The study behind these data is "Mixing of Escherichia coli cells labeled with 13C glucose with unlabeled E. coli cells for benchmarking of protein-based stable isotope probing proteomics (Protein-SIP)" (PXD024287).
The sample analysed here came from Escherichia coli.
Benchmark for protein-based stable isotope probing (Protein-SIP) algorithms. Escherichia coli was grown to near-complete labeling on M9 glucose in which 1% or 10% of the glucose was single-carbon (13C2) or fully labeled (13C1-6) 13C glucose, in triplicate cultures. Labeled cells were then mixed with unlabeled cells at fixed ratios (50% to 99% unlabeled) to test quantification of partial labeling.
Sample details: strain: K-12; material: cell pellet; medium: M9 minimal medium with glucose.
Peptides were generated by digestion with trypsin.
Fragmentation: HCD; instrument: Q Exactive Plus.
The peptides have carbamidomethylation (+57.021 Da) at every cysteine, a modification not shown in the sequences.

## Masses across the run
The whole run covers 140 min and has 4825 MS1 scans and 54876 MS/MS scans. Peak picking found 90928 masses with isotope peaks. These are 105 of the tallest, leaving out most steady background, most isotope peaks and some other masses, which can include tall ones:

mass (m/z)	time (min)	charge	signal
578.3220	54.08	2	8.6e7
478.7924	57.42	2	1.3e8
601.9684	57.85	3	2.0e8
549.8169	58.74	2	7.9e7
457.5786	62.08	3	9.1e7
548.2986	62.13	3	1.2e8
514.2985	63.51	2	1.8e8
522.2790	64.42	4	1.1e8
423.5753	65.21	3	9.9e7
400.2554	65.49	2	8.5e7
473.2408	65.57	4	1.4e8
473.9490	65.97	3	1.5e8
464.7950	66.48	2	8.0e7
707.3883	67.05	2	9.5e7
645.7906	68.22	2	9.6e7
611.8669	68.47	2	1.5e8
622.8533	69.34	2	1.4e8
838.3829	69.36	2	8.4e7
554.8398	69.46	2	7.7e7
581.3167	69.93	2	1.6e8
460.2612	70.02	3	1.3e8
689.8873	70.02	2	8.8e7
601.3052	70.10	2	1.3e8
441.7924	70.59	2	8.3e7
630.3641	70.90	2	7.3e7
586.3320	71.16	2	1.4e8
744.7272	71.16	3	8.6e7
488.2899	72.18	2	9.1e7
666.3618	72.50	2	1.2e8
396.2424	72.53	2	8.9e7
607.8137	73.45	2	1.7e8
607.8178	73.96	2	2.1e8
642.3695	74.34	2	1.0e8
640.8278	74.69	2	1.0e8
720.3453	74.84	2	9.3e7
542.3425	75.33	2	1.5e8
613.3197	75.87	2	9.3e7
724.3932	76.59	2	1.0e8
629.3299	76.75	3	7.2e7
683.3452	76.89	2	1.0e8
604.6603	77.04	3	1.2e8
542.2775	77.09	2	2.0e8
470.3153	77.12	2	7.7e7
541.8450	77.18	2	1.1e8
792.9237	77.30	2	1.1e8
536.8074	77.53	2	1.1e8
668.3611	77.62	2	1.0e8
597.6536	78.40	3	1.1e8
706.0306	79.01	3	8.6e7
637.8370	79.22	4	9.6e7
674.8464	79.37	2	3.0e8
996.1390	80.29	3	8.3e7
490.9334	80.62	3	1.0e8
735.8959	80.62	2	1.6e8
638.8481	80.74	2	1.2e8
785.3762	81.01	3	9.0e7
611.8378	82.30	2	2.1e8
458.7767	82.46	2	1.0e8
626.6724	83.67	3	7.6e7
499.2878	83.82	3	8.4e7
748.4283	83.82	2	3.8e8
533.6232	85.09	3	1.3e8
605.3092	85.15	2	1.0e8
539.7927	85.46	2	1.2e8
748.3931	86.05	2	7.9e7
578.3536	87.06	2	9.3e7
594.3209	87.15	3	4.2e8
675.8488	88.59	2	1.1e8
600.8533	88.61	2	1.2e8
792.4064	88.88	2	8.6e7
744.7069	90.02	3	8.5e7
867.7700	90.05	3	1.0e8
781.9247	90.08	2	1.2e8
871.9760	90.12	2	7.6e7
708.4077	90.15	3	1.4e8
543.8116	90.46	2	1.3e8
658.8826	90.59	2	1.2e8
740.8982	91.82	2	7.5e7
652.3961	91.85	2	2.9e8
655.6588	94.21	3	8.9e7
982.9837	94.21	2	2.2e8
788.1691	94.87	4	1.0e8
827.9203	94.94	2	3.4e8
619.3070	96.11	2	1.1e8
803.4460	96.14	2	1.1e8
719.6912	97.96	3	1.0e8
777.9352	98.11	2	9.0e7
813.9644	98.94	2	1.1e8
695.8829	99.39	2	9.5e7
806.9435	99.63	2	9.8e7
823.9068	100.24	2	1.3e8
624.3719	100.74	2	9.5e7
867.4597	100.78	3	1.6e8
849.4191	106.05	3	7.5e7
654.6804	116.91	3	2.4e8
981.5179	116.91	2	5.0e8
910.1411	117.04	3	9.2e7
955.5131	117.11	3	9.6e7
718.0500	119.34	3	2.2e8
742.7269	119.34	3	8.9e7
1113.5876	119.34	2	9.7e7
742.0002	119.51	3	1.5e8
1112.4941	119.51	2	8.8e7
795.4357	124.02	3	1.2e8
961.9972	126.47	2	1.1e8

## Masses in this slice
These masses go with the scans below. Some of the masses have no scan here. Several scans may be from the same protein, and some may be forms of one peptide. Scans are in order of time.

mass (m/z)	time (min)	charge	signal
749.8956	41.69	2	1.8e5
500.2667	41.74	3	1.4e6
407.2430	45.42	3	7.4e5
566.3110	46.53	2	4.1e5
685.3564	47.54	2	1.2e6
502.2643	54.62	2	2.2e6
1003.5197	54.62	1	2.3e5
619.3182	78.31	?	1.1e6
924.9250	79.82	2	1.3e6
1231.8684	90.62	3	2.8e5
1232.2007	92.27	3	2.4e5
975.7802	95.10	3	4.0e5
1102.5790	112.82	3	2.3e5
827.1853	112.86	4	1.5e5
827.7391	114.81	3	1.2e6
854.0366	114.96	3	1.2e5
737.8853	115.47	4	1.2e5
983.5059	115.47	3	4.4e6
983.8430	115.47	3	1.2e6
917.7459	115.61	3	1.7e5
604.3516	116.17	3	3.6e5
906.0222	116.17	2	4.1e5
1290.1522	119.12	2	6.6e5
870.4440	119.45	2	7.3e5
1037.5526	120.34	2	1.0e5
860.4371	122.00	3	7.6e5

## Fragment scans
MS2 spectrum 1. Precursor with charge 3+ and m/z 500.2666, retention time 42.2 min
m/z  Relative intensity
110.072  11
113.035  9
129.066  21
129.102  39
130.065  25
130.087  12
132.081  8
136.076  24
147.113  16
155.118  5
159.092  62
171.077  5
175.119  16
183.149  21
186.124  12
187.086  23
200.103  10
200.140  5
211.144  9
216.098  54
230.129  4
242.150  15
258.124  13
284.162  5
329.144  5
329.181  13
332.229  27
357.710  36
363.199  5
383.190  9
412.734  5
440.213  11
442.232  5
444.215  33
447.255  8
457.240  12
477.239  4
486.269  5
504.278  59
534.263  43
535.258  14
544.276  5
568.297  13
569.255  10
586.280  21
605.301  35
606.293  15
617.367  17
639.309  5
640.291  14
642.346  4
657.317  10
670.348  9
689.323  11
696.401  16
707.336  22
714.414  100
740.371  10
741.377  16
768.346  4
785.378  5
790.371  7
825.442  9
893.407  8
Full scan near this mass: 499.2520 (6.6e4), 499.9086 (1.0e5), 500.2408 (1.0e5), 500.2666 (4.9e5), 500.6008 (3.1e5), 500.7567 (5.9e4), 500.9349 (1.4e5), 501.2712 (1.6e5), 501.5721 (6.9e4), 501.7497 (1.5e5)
Candidate peptides:
1. TNLQEAQPLGN[+0.9840]GKK | 90%
Fragment matches: 129.10 = y1-H2O, 130.09 = y1-NH3, 147.11 = y1, 183.15 = PL-CO internal, 186.12 = GK internal, 200.10 = AQ internal, 211.14 = PL internal, 216.10 = b2, 242.15 = LQ internal, 329.14 = QEA internal, 329.18 = b3, 332.23 = y3, 357.71 = y7²⁺, 383.19 = PLGN[+0.9840] internal, 440.21 = b4-NH3, 442.23 = LQEA internal, 447.26 = y4, 457.24 = b4, 504.28 = y5, 569.26 = b5-NH3, 586.28 = b5, 617.37 = y6, 639.31 = b6-H2O, 640.29 = b6-NH3, 642.35 = y12²⁺, 657.32 = b6, 714.41 = y7, 768.35 = b7-NH3, 785.38 = b7, 825.44 = y8-NH3

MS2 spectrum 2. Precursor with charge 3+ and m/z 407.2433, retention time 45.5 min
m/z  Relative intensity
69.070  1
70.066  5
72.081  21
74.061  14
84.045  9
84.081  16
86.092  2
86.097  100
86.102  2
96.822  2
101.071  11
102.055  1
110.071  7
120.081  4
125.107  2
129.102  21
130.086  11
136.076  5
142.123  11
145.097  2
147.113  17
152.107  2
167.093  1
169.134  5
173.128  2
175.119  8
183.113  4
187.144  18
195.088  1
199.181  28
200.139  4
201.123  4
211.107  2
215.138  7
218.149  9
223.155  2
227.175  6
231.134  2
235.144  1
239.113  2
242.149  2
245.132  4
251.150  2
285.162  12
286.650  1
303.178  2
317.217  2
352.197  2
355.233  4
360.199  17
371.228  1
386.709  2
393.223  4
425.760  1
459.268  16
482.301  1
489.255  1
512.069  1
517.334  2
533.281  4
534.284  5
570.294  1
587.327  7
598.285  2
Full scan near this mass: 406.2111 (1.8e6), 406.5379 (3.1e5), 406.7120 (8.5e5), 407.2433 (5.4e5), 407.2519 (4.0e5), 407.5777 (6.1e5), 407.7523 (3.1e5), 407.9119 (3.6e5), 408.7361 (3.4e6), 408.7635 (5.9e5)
Candidate peptides:
1. THLHTLSLVAK | 99%
Fragment matches: 72.08 = imm(V), 74.06 = y1²⁺, 84.08 = imm(K-NH3), 86.10 = imm(L/I), 110.07 = imm(H), 129.10 = y1-H2O, 130.09 = y1-NH3, 147.11 = y1, 187.14 = TL-CO internal, 200.14 = y2-H2O, 201.12 = y2-NH3, 215.14 = TL internal, 218.15 = y2, 223.16 = HL-CO internal, 239.11 = b2, 245.13 = b4²⁺, 251.15 = HL internal, 286.65 = b5-H2O²⁺, 317.22 = y3, 352.20 = b3, 371.23 = SLVA internal, 386.71 = b7-H2O²⁺, 425.76 = y8-H2O²⁺, 482.30 = y9-H2O²⁺, 489.26 = b4, 517.33 = y5
Another precursor seems to contribute: LLQVGGAR [z=2] - 175.12 = y1, 227.18 = b2, 303.18 = y3, 355.23 = b3, 360.20 = y4, 459.27 = y5, 587.33 = y6

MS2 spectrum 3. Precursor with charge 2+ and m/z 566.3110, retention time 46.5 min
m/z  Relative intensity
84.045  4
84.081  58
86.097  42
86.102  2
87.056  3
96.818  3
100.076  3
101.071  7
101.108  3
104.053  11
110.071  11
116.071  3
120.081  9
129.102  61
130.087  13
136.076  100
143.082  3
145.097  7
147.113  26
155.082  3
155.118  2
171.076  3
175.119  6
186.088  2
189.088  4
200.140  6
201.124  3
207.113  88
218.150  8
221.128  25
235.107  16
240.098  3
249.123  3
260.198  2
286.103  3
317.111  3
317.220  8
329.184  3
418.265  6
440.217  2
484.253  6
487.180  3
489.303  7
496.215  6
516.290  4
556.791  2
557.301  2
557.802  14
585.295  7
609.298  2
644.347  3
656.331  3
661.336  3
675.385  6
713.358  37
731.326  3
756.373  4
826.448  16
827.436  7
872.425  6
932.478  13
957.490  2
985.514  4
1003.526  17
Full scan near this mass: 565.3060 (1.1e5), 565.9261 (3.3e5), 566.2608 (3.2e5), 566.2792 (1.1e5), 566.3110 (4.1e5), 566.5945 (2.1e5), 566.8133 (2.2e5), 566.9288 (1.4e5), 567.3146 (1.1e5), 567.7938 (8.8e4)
Candidate peptides:
1. KAEQWATGLK | 99%
Fragment matches: 84.05 = imm(E-H2O), 84.08 = imm(K-NH3), 86.10 = imm(L/I), 101.07 = imm(Q), 101.11 = a1, 129.10 = y1-H2O, 130.09 = y1-NH3, 147.11 = y1, 200.14 = b2, 260.20 = y2, 317.22 = y3, 329.18 = b3, 418.27 = y4, 440.22 = b4-NH3, 484.25 = b9-H2O²⁺, 489.30 = y5, 557.30 = precursor-H2O²⁺, 557.80 = precursor-NH3²⁺, 675.39 = y6, 872.43 = b8, 932.48 = y8, 985.51 = b9, 1003.53 = y9

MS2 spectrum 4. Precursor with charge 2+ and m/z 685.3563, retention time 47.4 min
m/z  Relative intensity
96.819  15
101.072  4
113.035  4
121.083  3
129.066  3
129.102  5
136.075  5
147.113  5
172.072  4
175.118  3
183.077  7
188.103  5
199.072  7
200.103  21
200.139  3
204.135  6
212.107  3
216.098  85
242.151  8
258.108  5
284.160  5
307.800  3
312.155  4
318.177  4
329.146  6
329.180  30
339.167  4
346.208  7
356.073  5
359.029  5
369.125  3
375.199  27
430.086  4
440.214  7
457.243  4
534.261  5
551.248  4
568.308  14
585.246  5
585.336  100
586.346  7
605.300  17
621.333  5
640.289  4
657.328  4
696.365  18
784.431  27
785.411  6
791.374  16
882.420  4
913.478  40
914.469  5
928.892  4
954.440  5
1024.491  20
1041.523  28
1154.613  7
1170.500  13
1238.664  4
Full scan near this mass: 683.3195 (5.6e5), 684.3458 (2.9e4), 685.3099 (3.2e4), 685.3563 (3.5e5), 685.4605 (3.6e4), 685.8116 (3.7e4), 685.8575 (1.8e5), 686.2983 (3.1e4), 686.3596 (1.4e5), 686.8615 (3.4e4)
Against scan 1, this peptide measures about 129.08 Da lighter. Recurring here: that scan's b2, b3, b4, b6 and y1. Shifted by that mass: scan 1's y4 to 318.18 (y3 here), y5 to 375.20 (y4 here), y7 to 585.34 (y6 here).
Candidate peptides:
1. TNLQEAQPLGNGK | 99%
Fragment matches: 101.07 = imm(Q), 129.10 = y1-H2O, 147.11 = y1, 172.07 = GN internal, 188.10 = a2, 199.07 = b2-NH3, 204.14 = y2, 216.10 = b2, 242.15 = LQ internal, 258.11 = QE internal, 312.16 = b3-NH3, 318.18 = y3, 329.18 = b3, 375.20 = y4, 440.21 = b4-NH3, 457.24 = b4, 568.31 = y6-NH3, 585.34 = y6, 640.29 = b6-NH3, 657.33 = b6, 696.37 = y7-NH3, 784.43 = y8, 882.42 = b8, 913.48 = y9, 1024.49 = y10-NH3, 1041.52 = y10, 1154.61 = y11
Another precursor seems to contribute: AQESYWAGNSTR [z=2] - 175.12 = y1, 200.10 = b2, 329.15 = b3, 534.26 = y5, 605.30 = y6, 791.37 = y7, 954.44 = y8

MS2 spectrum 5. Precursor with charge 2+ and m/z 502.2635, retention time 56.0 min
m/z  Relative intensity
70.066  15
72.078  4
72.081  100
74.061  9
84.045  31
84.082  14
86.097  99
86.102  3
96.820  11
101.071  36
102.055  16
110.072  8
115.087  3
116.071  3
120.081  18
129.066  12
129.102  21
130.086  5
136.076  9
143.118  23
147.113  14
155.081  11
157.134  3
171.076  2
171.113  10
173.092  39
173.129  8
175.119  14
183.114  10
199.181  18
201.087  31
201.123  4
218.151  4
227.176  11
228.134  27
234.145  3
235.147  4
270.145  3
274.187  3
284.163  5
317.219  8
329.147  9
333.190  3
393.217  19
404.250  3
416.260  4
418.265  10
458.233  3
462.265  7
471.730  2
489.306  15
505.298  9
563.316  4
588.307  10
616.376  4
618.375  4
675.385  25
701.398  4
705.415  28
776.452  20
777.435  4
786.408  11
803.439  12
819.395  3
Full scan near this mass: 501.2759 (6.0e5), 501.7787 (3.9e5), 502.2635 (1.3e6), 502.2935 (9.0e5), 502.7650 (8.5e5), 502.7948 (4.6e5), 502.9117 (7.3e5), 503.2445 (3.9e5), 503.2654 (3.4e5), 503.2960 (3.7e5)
Compared with scan 3, this peptide measures about 128.10 Da lighter. Shared peaks include scan 3's y1, y3, y4, y5 and y6. Moved by the same mass: that scan's b3 to 201.09 (b2 here).
Candidate peptides:
1. AEQWATGLK | 99%
Fragment matches: 74.06 = imm(T), 84.05 = imm(E-H2O), 84.08 = imm(K-NH3), 86.10 = imm(L/I), 101.07 = imm(Q), 102.06 = imm(E), 129.10 = y1-H2O, 130.09 = y1-NH3, 147.11 = y1, 173.09 = a2, 201.09 = b2, 201.12 = y4-NH3²⁺, 317.22 = y3, 329.15 = b3, 393.22 = y7-H2O²⁺, 418.27 = y4, 458.23 = y8-NH3²⁺, 489.31 = y5, 675.39 = y6, 786.41 = y7-NH3, 803.44 = y7
Another precursor seems to contribute: GAVASLTSVAK [z=2] - 129.07 = b2, 218.15 = y2, 228.13 = b3, 404.25 = y4, 505.30 = y5, 705.42 = y7, 776.45 = y8

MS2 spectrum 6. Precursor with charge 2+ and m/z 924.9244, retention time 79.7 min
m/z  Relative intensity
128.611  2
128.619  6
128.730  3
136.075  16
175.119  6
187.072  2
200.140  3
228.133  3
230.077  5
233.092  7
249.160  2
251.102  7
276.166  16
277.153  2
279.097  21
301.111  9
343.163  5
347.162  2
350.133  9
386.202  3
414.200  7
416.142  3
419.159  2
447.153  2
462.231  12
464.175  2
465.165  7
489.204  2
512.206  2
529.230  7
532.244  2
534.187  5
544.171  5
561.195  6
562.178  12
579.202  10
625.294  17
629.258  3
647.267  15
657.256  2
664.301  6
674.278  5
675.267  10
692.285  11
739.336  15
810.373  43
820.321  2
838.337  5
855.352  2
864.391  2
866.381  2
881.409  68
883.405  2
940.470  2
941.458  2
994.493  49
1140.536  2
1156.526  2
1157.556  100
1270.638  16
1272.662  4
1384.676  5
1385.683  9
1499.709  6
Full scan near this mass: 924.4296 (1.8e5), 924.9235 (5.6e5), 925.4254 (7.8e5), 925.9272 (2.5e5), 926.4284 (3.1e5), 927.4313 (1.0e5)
Candidate peptides:
1. YDAN[+0.9840]NIYLAANYGETR | 70%
2. YDANN[+0.9840]IYLAANYGETR | 30%
Fragment matches (top candidate): 136.08 = imm(Y), 175.12 = y1, 187.07 = DA internal, 200.14 = NI-CO internal, 228.13 = NI internal, 230.08 = N[+0.9840]N internal, 249.16 = IY-CO internal, 251.10 = a2, 276.17 = y2, 277.15 = IY internal, 279.10 = b2, 301.11 = AN[+0.9840]N internal, 343.16 = N[+0.9840]NI internal, 350.13 = b3, 414.20 = AN[+0.9840]NI internal, 416.14 = DAN[+0.9840]N internal, 447.15 = b4-H2O, 462.23 = y4, 464.18 = NYGE internal, 465.17 = b4, 561.20 = b5-H2O, 562.18 = b5-NH3, 579.20 = b5, 625.29 = y5, 674.28 = b6-H2O, 675.27 = b6-NH3, 692.29 = b6, 739.34 = y6, 810.37 = y7, 855.35 = b7, 864.39 = y8-NH3, 881.41 = y8, 994.49 = y9, 1140.54 = y10-NH3, 1157.56 = y10, 1270.64 = y11, 1384.68 = y12, 1499.71 = y13

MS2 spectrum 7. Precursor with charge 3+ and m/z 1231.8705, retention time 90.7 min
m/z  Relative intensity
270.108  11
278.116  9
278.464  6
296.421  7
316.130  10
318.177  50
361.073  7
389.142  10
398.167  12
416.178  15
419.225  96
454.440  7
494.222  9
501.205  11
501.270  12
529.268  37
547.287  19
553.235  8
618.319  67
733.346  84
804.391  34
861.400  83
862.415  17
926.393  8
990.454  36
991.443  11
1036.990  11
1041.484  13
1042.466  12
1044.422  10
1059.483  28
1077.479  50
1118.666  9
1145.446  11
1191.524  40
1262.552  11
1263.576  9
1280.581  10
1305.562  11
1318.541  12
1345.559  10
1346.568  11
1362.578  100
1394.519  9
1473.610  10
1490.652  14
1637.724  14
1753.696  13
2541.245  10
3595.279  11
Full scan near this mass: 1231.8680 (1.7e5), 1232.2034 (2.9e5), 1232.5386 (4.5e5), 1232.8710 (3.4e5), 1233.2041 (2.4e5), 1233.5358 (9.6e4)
Candidate peptides:
1. GETQINSDLTGYGQWEYNFQGNNSEGADAQTGNK | 99%
Fragment matches: 270.11 = b3-H2O, 278.12 = YN internal, 316.13 = WE internal, 318.18 = y3, 398.17 = b4-H2O, 416.18 = b4, 419.23 = y4, 501.27 = a5, 529.27 = b5, 547.29 = y5, 618.32 = y6, 733.35 = y7, 804.39 = y8, 861.40 = y9, 990.45 = y10, 1041.48 = b10-H2O, 1042.47 = b10-NH3, 1059.48 = b10, 1077.48 = y11, 1191.52 = y12, 1262.55 = b12-NH3, 1305.56 = y13, 1345.56 = y14-NH3, 1346.57 = y14-NH3+i, 1362.58 = y14, 1473.61 = y15-NH3, 1490.65 = y15, 1637.72 = y16

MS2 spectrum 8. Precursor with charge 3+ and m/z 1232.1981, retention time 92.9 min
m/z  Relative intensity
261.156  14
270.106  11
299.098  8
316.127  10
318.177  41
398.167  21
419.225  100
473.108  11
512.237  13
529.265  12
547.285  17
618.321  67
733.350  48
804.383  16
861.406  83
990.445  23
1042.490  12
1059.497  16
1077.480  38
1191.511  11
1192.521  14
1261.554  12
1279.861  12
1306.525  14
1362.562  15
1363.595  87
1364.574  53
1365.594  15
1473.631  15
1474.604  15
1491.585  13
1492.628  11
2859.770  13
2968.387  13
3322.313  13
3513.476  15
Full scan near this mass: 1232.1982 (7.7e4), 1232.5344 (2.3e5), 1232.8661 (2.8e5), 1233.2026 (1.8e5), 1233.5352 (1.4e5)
Relative to scan 7, this peptide measures about 0.98 Da heavier. Shared peaks include scan 7's y4, y5, y6, y7, y8, y9, y10 and y11. Moved by the same mass: that scan's y12 to 1192.52.
Candidate peptides:
1. GETQINSDLTGYGQWEYNFQGNN[+0.9840]SEGADAQTGNK | 65%
2. GETQINSDLTGYGQWEYNFQGN[+0.9840]NSEGADAQTGNK | 25%
Fragment matches (top candidate): 261.16 = y2, 270.11 = b3-H2O, 316.13 = WE internal, 318.18 = y3, 398.17 = b4-H2O, 419.23 = y4, 512.24 = b5-NH3, 529.27 = b5, 547.29 = y5, 618.32 = y6, 733.35 = y7, 804.38 = y8, 861.41 = y9, 990.45 = y10, 1059.50 = b10, 1077.48 = y11, 1192.52 = y12, 1261.55 = b12-H2O, 1363.60 = y14, 1473.63 = y15-H2O, 1474.60 = y15-NH3

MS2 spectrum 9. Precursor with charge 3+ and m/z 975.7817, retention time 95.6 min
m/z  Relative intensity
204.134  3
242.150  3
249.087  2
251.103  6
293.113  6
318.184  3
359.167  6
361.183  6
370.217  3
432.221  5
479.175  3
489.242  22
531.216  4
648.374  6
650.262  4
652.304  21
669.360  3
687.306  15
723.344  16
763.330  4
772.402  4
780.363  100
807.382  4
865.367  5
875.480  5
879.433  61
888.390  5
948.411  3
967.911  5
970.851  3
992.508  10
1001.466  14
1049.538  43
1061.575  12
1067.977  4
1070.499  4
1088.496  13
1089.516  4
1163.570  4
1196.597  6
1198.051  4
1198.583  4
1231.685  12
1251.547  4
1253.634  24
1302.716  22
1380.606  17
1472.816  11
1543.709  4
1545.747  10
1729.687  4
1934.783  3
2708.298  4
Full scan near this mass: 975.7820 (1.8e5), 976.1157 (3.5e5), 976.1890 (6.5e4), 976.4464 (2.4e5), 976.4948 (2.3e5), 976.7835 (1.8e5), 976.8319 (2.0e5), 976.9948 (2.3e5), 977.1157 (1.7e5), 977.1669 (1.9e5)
Candidate peptides:
1. RSN[+0.9840]GDGVGGSISYEYEGFGIVGAYGAADR | 95%
Fragment matches: 251.10 = SY internal, 293.11 = YE internal, 318.18 = FGI internal, 359.17 = b3, 361.18 = y3, 432.22 = y4, 479.18 = EYEG internal, 489.24 = y5, 531.22 = b5, 652.30 = y6, 687.31 = b7, 723.34 = y7, 763.33 = y8-NH3, 780.36 = y8, 865.37 = b17²⁺, 879.43 = y9, 888.39 = b10, 992.51 = y10, 1001.47 = b11, 1049.54 = y11, 1088.50 = b12, 1196.60 = y12, 1253.63 = y13, 1380.61 = b14, 1545.75 = y15

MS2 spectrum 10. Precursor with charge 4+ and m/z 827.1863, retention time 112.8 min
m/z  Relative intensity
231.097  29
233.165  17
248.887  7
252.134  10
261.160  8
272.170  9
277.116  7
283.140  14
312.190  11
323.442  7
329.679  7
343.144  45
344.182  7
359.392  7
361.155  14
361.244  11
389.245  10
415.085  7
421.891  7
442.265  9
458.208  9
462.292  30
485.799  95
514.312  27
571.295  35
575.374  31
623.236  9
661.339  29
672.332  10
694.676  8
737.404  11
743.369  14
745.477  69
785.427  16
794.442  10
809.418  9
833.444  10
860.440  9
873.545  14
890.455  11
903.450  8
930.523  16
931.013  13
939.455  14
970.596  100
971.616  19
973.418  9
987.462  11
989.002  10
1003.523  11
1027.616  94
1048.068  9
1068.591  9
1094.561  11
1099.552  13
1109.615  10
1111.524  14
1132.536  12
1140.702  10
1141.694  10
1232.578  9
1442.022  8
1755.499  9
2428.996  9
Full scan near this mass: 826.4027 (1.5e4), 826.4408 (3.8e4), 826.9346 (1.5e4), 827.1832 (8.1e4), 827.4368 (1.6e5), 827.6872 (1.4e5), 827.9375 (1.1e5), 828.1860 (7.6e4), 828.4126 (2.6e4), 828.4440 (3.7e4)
Candidate peptides:
1. LSCPITAEDTSGTLYDKLAELGPQGLITTLK | 99%
Fragment matches: 283.14 = GPQ internal, 312.19 = PIT internal, 343.14 = b3-H2O, 361.16 = b3, 361.24 = y3, 442.27 = KLAE internal, 458.21 = b4, 462.29 = y4, 485.80 = y9²⁺, 514.31 = y10²⁺, 571.30 = b5, 575.37 = y5, 672.33 = b6, 743.37 = b7, 745.48 = y7, 873.55 = y8, 930.52 = y17²⁺, 970.60 = y9, 987.46 = b9, 1027.62 = y10, 1109.62 = y21²⁺, 1140.70 = y11

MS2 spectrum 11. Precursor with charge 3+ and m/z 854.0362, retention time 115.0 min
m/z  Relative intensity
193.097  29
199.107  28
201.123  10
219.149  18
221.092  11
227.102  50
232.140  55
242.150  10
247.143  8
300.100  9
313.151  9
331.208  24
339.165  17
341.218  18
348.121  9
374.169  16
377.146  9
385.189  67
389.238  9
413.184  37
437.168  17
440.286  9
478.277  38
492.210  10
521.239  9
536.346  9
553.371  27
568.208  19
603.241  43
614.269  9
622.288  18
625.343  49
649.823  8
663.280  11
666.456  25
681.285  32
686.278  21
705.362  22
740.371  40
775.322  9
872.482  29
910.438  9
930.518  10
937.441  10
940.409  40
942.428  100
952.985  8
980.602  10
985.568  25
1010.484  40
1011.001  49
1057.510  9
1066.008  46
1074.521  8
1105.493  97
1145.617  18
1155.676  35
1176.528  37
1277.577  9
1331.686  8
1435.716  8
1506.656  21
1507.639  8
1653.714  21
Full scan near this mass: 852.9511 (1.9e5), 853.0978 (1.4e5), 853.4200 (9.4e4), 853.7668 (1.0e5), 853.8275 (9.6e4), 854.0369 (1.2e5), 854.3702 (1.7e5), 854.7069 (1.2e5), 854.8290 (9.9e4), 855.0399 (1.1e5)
Candidate peptides:
1. GYTDMLPEFGGDTAYSDDFFVGR | 99%
Fragment matches: 193.10 = a2, 199.11 = PE-CO internal, 219.15 = FV-CO internal, 221.09 = b2, 227.10 = PE internal, 232.14 = y2, 247.14 = FV internal, 331.21 = y3, 348.12 = TDM internal, 374.17 = PEF internal, 377.15 = FGGD internal, 437.17 = b4, 478.28 = y4, 568.21 = b5, 603.24 = PEFGGD internal, 625.34 = y5, 663.28 = b6-H2O, 681.29 = b6, 740.37 = y6, 940.41 = y17²⁺, 942.43 = y8, 1105.49 = y9, 1176.53 = y10, 1277.58 = y11, 1506.66 = y14, 1653.71 = y15

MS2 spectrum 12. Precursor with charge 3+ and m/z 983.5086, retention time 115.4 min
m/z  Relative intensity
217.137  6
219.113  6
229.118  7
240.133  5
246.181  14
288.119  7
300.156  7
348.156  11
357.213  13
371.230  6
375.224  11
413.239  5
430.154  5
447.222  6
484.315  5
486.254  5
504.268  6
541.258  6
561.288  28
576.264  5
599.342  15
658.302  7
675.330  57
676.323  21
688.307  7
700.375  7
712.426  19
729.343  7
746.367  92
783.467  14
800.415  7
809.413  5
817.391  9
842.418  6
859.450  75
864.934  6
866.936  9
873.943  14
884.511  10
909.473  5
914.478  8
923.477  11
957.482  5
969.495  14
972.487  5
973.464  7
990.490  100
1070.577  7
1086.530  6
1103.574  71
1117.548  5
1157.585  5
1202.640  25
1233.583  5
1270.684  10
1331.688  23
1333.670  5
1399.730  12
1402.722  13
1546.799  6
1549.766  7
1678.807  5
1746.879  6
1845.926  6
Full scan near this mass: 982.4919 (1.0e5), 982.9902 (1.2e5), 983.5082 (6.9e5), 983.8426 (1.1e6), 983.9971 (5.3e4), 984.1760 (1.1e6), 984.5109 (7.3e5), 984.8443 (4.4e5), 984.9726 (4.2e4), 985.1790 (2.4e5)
Candidate peptides:
1. LEKLDIATGETVEFAEVLMIANGEEVK | 99%
Fragment matches: 219.11 = FA internal, 229.12 = LD internal, 246.18 = y2, 288.12 = TGE internal, 300.16 = DIA internal, 348.16 = EFA internal, 357.21 = y3-H2O, 371.23 = b3, 375.22 = y3, 413.24 = LDIA internal, 430.15 = NGEE internal, 447.22 = VEFA internal, 484.32 = b4, 486.25 = y4-H2O, 504.27 = y4, 561.29 = y5, 599.34 = b5, 658.30 = y6-NH3, 675.33 = y6, 700.38 = b13²⁺, 712.43 = b6, 729.34 = y7-NH3, 746.37 = y7, 783.47 = b7, 800.42 = b15-H2O²⁺, 809.41 = b15²⁺, 842.42 = y8-NH3, 859.45 = y8, 864.93 = b16-H2O²⁺, 873.94 = b16²⁺, 884.51 = b8, 914.48 = b17-H2O²⁺, 923.48 = b17²⁺, 972.49 = y9-H2O, 973.46 = y9-NH3, 990.49 = y9, 1070.58 = b10, 1103.57 = y10, 1202.64 = y11, 1270.68 = b12, 1331.69 = y12, 1399.73 = b13, 1402.72 = y13, 1546.80 = b14, 1746.88 = b16, 1845.93 = b17

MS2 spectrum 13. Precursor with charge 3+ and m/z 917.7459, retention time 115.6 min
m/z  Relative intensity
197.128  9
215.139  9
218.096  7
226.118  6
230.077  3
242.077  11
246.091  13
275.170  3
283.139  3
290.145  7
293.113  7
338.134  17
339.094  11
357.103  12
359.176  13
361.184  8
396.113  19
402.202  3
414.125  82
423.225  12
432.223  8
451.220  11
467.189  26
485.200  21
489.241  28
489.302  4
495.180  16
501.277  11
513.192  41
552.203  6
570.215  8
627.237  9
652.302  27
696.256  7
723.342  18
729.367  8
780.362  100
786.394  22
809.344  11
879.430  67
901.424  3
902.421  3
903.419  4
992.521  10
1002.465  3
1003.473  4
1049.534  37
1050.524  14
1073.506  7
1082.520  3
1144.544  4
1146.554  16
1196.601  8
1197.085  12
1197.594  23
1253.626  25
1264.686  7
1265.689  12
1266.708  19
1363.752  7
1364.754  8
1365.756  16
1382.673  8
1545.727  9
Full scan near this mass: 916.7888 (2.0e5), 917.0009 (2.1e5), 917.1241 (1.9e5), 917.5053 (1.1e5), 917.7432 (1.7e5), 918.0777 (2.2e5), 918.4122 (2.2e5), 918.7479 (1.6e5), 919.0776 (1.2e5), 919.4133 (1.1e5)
Relative to scan 9, the neutral mass is about 174.11 Da lighter. The peaks in common include that scan's y7, y8, y9, y10, y11, y12, y13 and y15. Moved by the same mass: that scan's b5 to 357.10 (b4 here), b7 to 513.19 (b6 here).
Candidate peptides:
1. SN[-17.0265]GDGVGGSISYEYEGFGIVGAYGAADR | 70%
Fragment matches: 230.08 = GDG internal, 242.08 = b3, 290.15 = y2, 293.11 = YE internal, 339.09 = b4-H2O, 357.10 = b4, 361.18 = y3, 396.11 = b5-H2O, 414.13 = b5, 432.22 = y4, 451.22 = SISY internal, 485.20 = a6, 489.24 = y5, 495.18 = b6-H2O, 513.19 = b6, 552.20 = b7-H2O, 570.22 = b7, 627.24 = b8, 652.30 = y6, 696.26 = b9-H2O, 723.34 = y7, 780.36 = y8, 809.34 = b10-H2O, 879.43 = y9, 992.52 = y10, 1049.53 = y11, 1196.60 = y12, 1253.63 = y13, 1382.67 = y14, 1545.73 = y15

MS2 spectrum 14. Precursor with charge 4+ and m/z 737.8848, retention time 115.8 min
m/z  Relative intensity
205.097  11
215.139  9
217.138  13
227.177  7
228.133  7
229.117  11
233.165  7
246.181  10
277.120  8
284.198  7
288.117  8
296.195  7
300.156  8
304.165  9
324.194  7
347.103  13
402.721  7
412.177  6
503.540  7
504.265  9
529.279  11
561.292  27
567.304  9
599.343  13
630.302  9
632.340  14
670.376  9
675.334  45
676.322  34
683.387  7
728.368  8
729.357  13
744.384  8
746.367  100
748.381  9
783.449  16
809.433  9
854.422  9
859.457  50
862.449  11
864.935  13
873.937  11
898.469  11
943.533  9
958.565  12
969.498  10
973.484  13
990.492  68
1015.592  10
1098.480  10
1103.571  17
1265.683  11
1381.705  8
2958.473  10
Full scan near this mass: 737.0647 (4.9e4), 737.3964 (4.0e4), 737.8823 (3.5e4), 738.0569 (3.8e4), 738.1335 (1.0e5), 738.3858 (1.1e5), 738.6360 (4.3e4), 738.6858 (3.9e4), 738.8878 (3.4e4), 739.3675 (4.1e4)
The same neutral mass as scan 12, in a different charge state and at about the same time. The peaks in common include scan 12's y2, y4, y5, y6, y7, y8, y9 and y10.
Candidate peptides:
1. LEKLDIATGETVEFAEVLMIANGEEVK | 90%
Fragment matches: 215.14 = a2, 229.12 = LD internal, 246.18 = y2, 277.12 = EF internal, 288.12 = TGE internal, 300.16 = DIA internal, 504.27 = y4, 561.29 = y5, 599.34 = b5, 675.33 = y6, 728.37 = y7-H2O, 746.37 = y7, 783.45 = b7, 809.43 = b15²⁺, 859.46 = y8, 864.94 = b16-H2O²⁺, 873.94 = b16²⁺, 973.48 = y9-NH3, 990.49 = y9, 1103.57 = y10, 1381.71 = b13-H2O

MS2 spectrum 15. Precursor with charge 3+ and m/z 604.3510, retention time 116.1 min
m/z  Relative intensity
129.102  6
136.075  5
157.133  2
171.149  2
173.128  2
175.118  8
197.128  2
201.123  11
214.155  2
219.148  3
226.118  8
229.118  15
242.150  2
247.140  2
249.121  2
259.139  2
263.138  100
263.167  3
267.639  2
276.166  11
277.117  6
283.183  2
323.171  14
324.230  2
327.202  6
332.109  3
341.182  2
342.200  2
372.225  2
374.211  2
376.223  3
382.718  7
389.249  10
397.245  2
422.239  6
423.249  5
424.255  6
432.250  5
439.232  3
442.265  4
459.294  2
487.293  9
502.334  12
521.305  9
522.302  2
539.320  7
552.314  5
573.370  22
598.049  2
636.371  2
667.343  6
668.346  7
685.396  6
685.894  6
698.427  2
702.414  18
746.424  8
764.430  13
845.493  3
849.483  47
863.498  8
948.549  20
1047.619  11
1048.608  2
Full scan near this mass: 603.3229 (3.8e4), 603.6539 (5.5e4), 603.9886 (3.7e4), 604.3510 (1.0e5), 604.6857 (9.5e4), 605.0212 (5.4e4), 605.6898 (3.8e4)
Candidate peptides:
1. QLSLPPQVVFEAILTR | 99%
Fragment matches: 173.13 = LS-CO internal, 175.12 = y1, 201.12 = LS internal, 214.16 = a2, 226.12 = PQ internal, 242.15 = b2, 249.12 = FE-CO internal, 259.14 = y2-NH3, 276.17 = y2, 277.12 = FE internal, 323.17 = PPQ internal, 327.20 = QVV internal, 372.23 = y3-NH3, 389.25 = y3, 422.24 = PPQV internal, 424.26 = b4-H2O, 442.27 = b4, 502.33 = y4, 521.31 = b5-H2O, 539.32 = b5, 573.37 = y5, 636.37 = b6, 685.40 = y12²⁺, 685.89 = y12²⁺+i, 702.41 = y6, 746.42 = b7-H2O, 764.43 = b7, 845.49 = b8-H2O, 849.48 = y7, 863.50 = b8, 948.55 = y8, 1047.62 = y9

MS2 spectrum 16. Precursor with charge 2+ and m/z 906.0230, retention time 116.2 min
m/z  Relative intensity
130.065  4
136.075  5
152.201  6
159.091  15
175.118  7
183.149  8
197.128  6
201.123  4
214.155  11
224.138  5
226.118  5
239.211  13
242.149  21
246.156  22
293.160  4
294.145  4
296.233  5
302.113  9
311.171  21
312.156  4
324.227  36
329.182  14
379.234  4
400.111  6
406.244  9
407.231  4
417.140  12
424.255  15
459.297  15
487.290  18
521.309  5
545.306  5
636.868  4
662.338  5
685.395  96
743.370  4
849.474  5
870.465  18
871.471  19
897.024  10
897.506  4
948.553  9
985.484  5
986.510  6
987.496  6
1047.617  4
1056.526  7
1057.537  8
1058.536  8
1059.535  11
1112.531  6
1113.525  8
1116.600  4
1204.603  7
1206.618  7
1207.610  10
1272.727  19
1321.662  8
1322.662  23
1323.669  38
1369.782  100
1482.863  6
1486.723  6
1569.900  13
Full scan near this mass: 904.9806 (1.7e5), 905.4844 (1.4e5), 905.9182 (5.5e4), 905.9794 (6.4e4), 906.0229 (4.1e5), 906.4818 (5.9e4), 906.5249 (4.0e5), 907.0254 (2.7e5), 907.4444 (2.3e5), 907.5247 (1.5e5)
Same neutral mass as scan 15, in a different charge state and at about the same time. The peaks in common include scan 15's b2, y1, y7, y8, y9 and y12²⁺.
Candidate peptides:
1. QLSLPPQVVFEAILTR | 99%
Fragment matches: 175.12 = y1, 201.12 = LS internal, 214.16 = a2, 224.14 = b2-H2O, 226.12 = PQ internal, 242.15 = b2, 311.17 = b3-H2O, 312.16 = b3-NH3, 329.18 = b3, 424.26 = b4-H2O, 521.31 = b5-H2O, 636.87 = y11²⁺, 685.40 = y12²⁺, 849.47 = y7, 897.02 = precursor-H2O²⁺, 897.51 = precursor-NH3²⁺, 948.55 = y8, 1047.62 = y9, 1272.73 = y11, 1369.78 = y12, 1482.86 = y13, 1569.90 = y14

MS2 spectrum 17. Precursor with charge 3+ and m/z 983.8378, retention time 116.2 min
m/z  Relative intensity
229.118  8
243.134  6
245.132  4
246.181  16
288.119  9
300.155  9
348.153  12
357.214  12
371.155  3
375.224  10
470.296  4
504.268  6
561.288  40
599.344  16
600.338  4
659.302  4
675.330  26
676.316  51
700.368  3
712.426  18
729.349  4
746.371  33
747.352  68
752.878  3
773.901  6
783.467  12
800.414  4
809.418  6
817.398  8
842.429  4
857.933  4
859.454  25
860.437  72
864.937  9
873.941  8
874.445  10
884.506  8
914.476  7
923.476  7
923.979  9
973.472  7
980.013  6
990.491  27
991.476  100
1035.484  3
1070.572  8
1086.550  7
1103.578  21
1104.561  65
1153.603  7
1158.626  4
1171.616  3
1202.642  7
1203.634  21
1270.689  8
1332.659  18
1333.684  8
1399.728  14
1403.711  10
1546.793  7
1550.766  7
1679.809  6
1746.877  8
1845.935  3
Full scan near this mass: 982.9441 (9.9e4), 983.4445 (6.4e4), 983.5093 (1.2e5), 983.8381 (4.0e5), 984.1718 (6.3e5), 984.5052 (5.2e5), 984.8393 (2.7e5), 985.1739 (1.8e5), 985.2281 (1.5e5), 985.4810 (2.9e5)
Against scan 14, this peptide measures about 0.98 Da heavier. The peaks in common include scan 14's b5, b7, b15²⁺, b16²⁺, y2, y4 and y5. Shifted by that mass: scan 14's y6 to 676.32, y7 to 747.35, y8 to 860.44, y9 to 991.48, y10 to 1104.56.
Candidate peptides:
1. LEKLDIATGETVEFAEVLMIAN[+0.9840]GEEVK | 98%
Fragment matches: 229.12 = LD internal, 243.13 = b2, 245.13 = LM internal, 246.18 = y2, 288.12 = TGE internal, 300.16 = DIA internal, 348.15 = EFA internal, 357.21 = y3-H2O, 375.22 = y3, 470.30 = KLDI internal, 504.27 = y4, 561.29 = y5, 599.34 = b5, 676.32 = y6, 700.37 = b13²⁺, 712.43 = b6, 729.35 = y7-H2O, 747.35 = y7, 773.90 = b14²⁺, 783.47 = b7, 800.41 = b15-H2O²⁺, 809.42 = b15²⁺, 842.43 = y8-H2O, 860.44 = y8, 864.94 = b16-H2O²⁺, 873.94 = b16²⁺, 874.45 = b16²⁺+i, 884.51 = b8, 914.48 = b17-H2O²⁺, 923.48 = b17²⁺, 923.98 = b17²⁺+i, 973.47 = y9-H2O, 980.01 = b18²⁺, 991.48 = y9, 1070.57 = b10, 1086.55 = y10-H2O, 1104.56 = y10, 1153.60 = b11-H2O, 1171.62 = b11, 1203.63 = y11, 1270.69 = b12, 1332.66 = y12, 1399.73 = b13, 1403.71 = y13, 1546.79 = b14, 1550.77 = y14, 1679.81 = y15, 1746.88 = b16, 1845.94 = b17

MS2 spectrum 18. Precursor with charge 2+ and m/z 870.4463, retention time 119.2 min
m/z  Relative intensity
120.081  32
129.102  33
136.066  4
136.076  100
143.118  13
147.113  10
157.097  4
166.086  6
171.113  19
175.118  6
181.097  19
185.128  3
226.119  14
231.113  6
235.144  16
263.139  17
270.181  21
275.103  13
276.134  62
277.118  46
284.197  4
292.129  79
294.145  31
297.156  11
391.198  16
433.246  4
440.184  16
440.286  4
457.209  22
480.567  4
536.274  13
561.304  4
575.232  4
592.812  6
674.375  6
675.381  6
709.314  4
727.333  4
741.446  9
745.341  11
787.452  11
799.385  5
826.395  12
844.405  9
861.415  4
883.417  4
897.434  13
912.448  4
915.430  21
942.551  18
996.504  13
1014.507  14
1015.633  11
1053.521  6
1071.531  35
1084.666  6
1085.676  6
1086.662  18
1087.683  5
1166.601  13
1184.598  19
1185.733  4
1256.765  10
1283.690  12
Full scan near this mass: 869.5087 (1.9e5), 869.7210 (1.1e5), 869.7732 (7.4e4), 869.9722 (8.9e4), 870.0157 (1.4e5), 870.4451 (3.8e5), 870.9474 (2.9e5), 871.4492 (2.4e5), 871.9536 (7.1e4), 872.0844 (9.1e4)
Candidate peptides:
1. LGVGSDDTVAVGIVYQF | 99%
Fragment matches: 120.08 = imm(F), 129.10 = GV-CO internal, 136.08 = imm(Y), 143.12 = a2, 157.10 = GV internal, 166.09 = y1, 171.11 = b2, 235.14 = VY-CO internal, 263.14 = VY internal, 270.18 = b3, 276.13 = y2-H2O, 277.12 = y2-NH3, 292.13 = YQ internal, 294.15 = y2, 391.20 = VYQ internal, 433.25 = GIVY internal, 440.18 = y3-NH3, 457.21 = y3, 727.33 = b8-H2O, 745.34 = b8, 826.40 = b9-H2O, 844.41 = b9, 897.43 = b10-H2O, 996.50 = b11-H2O, 1014.51 = b11, 1053.52 = b12-H2O, 1071.53 = b12, 1166.60 = b13-H2O, 1283.69 = b14

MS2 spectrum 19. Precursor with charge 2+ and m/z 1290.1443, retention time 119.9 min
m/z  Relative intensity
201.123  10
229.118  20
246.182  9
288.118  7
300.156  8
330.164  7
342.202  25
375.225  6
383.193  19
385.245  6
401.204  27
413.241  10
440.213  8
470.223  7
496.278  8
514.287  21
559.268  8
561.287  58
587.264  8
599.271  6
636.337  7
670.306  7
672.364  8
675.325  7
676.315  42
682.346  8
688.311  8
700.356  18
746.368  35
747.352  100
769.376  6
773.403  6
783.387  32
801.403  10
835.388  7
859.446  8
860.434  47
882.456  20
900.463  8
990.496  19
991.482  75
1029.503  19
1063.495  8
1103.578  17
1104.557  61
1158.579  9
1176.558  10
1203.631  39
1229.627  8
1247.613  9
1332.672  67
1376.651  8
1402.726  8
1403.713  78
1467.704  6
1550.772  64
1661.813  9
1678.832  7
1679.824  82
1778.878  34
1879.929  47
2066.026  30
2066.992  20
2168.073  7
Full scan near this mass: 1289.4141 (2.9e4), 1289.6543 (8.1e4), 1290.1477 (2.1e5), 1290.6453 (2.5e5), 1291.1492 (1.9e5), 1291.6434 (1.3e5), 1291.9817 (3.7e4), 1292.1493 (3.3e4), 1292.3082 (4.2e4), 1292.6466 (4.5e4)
Relative to scan 17, this peptide measures about 370.22 Da lighter. The peaks in common include that scan's y8, y9, y10, y11, y12, y13, y14 and y15. Moved by the same mass: scan 17's b6 to 342.20 (b3 here), b7 to 413.24 (b4 here), b8 to 514.29 (b5 here), b10 to 700.36 (b7 here), b11 to 801.40 (b8 here).
Candidate peptides:
1. LDIATGETVEFAEVLMIAN[+0.9840]GEEVK | 99%
Fragment matches: 201.12 = a2, 229.12 = b2, 246.18 = y2, 288.12 = TGE internal, 300.16 = DIA internal, 330.16 = ETV internal, 342.20 = b3, 375.23 = y3, 385.25 = a4, 401.20 = DIAT internal, 413.24 = b4, 496.28 = b5-H2O, 514.29 = b5, 561.29 = y5, 676.32 = y6, 682.35 = b7-H2O, 700.36 = b7, 747.35 = y7, 773.40 = a8, 783.39 = b8-H2O, 801.40 = b8, 860.43 = y8, 882.46 = b9-H2O, 900.46 = b9, 991.48 = y9, 1029.50 = b10, 1104.56 = y10, 1158.58 = b11-H2O, 1176.56 = b11, 1203.63 = y11, 1229.63 = b12-H2O, 1247.61 = b12, 1332.67 = y12, 1376.65 = b13, 1403.71 = y13, 1550.77 = y14, 1661.81 = y15-H2O, 1679.82 = y15, 1778.88 = y16, 1879.93 = y17, 2066.03 = y19

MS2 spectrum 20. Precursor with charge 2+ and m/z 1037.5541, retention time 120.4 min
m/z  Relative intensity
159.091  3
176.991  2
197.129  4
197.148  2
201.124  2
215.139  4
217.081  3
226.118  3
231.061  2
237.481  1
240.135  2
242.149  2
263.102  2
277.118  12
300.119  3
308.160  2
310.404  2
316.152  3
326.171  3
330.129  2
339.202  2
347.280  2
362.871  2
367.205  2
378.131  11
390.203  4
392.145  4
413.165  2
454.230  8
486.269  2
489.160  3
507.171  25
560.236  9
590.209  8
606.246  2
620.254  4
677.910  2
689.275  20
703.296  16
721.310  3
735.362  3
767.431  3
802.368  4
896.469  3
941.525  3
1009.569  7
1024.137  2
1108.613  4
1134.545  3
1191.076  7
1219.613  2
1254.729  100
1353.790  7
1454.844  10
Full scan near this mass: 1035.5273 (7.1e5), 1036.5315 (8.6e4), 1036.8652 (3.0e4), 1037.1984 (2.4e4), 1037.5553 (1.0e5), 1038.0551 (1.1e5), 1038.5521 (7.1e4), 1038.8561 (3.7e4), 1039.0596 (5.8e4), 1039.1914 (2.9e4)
Candidate peptides:
1. DDFEITVPQIDTLVEIVK | 90%
Fragment matches: 197.13 = VP internal, 201.12 = TV internal, 215.14 = IT internal, 217.08 = DT internal, 226.12 = PQ internal, 231.06 = b2, 242.15 = QI internal, 263.10 = DF internal, 277.12 = FE internal, 339.20 = PQI internal, 378.13 = b3, 390.20 = FEI internal, 392.15 = DFE internal, 454.23 = PQID internal, 489.16 = b4-H2O, 507.17 = b4, 620.25 = b5, 703.30 = b6-H2O, 721.31 = b6, 802.37 = b7-H2O, 1254.73 = y11, 1353.79 = y12, 1454.84 = y13

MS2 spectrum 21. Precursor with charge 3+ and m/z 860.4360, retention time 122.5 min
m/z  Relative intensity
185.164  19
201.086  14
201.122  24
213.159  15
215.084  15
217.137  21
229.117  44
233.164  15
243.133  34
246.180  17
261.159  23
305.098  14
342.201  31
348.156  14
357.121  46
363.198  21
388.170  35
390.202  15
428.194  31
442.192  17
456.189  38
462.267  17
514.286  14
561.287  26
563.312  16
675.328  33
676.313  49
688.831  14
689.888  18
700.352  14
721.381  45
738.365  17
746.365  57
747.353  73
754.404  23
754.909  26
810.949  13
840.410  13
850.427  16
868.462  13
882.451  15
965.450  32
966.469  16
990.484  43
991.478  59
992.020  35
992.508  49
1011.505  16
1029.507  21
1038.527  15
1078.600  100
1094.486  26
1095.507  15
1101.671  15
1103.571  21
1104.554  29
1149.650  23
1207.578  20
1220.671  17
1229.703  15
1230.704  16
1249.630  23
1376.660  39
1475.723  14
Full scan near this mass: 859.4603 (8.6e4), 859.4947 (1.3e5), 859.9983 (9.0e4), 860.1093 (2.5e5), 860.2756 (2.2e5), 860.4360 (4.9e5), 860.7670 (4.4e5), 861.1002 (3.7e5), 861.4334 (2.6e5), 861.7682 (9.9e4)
Candidate peptides:
1. LDIATGETVEFAEVLMIANGEEVK selected as M+1 | 55%
2. LDIATGETVEFAEVLMIAN[+0.9840]GEEVK | 35%
Fragment matches (top candidate): 201.12 = a2, 229.12 = b2, 246.18 = y2, 342.20 = b3, 348.16 = EFA internal, 514.29 = b5, 561.29 = y5, 675.33 = y6, 700.35 = b7, 746.37 = y7, 882.45 = b9-H2O, 990.48 = y9, 1011.51 = b10-H2O, 1029.51 = b10, 1103.57 = y10, 1376.66 = b13, 1475.72 = b14

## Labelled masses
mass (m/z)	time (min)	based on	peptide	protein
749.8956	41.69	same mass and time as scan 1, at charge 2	TNLQEAQPLGN[+0.9840]GKK	ompF
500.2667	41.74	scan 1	TNLQEAQPLGN[+0.9840]GKK	ompF
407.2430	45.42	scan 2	THLHTLSLVAK	ptsN
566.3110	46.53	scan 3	KAEQWATGLK	ompF
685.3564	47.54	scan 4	TNLQEAQPLGNGK	ompF
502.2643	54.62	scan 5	AEQWATGLK	ompF
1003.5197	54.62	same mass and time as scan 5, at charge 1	AEQWATGLK	ompF
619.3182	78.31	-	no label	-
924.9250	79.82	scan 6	YDAN[+0.9840]NIYLAANYGETR (site uncertain)	ompF
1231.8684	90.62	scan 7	GETQINSDLTGYGQWEYNFQGNNSEGADAQTGNK	ompF
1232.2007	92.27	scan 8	GETQINSDLTGYGQWEYNFQGNN[+0.9840]SEGADAQTGNK (site uncertain)	ompF
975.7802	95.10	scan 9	RSN[+0.9840]GDGVGGSISYEYEGFGIVGAYGAADR	ompF
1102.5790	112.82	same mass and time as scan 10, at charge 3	LSCPITAEDTSGTLYDKLAELGPQGLITTLK	fmt
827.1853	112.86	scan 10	LSCPITAEDTSGTLYDKLAELGPQGLITTLK	fmt
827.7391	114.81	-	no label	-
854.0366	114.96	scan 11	GYTDMLPEFGGDTAYSDDFFVGR	ompF
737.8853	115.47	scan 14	LEKLDIATGETVEFAEVLMIANGEEVK	rplU
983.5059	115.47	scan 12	LEKLDIATGETVEFAEVLMIANGEEVK	rplU
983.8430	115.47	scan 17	LEKLDIATGETVEFAEVLMIAN[+0.9840]GEEVK	rplU
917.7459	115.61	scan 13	SN[-17.0265]GDGVGGSISYEYEGFGIVGAYGAADR (uncertain)	ompF, if the peptide is right
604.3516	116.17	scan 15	QLSLPPQVVFEAILTR	ptsN
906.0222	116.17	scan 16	QLSLPPQVVFEAILTR	ptsN
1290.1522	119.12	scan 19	LDIATGETVEFAEVLMIAN[+0.9840]GEEVK	rplU
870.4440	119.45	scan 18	LGVGSDDTVAVGIVYQF	ompF
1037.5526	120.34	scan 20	DDFEITVPQIDTLVEIVK	galK
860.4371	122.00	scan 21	LDIATGETVEFAEVLMIANGEEVK selected as M+1 (uncertain)	rplU

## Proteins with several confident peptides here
- Scans 1, 3, 4, 5, 6, 7, 8, 9, 11 and 18: 9 peptides of Outer membrane porin F (ompF, P02931). These scans cover residues 69-102, 132-154, 190-257 and 346-362 of its 362 residues. Scan 13 may belong here too.
- Scans 2, 15 and 16: 2 peptides of Nitrogen regulatory protein (ptsN, P69829). These scans cover residues 42-57 and 119-129 of its 163 residues.
- Scans 12, 14, 17, 19 and 21: 2 peptides of Large ribosomal subunit protein bL21 (rplU, P0AG49). These scans cover residues 22-48 of its 103 residues.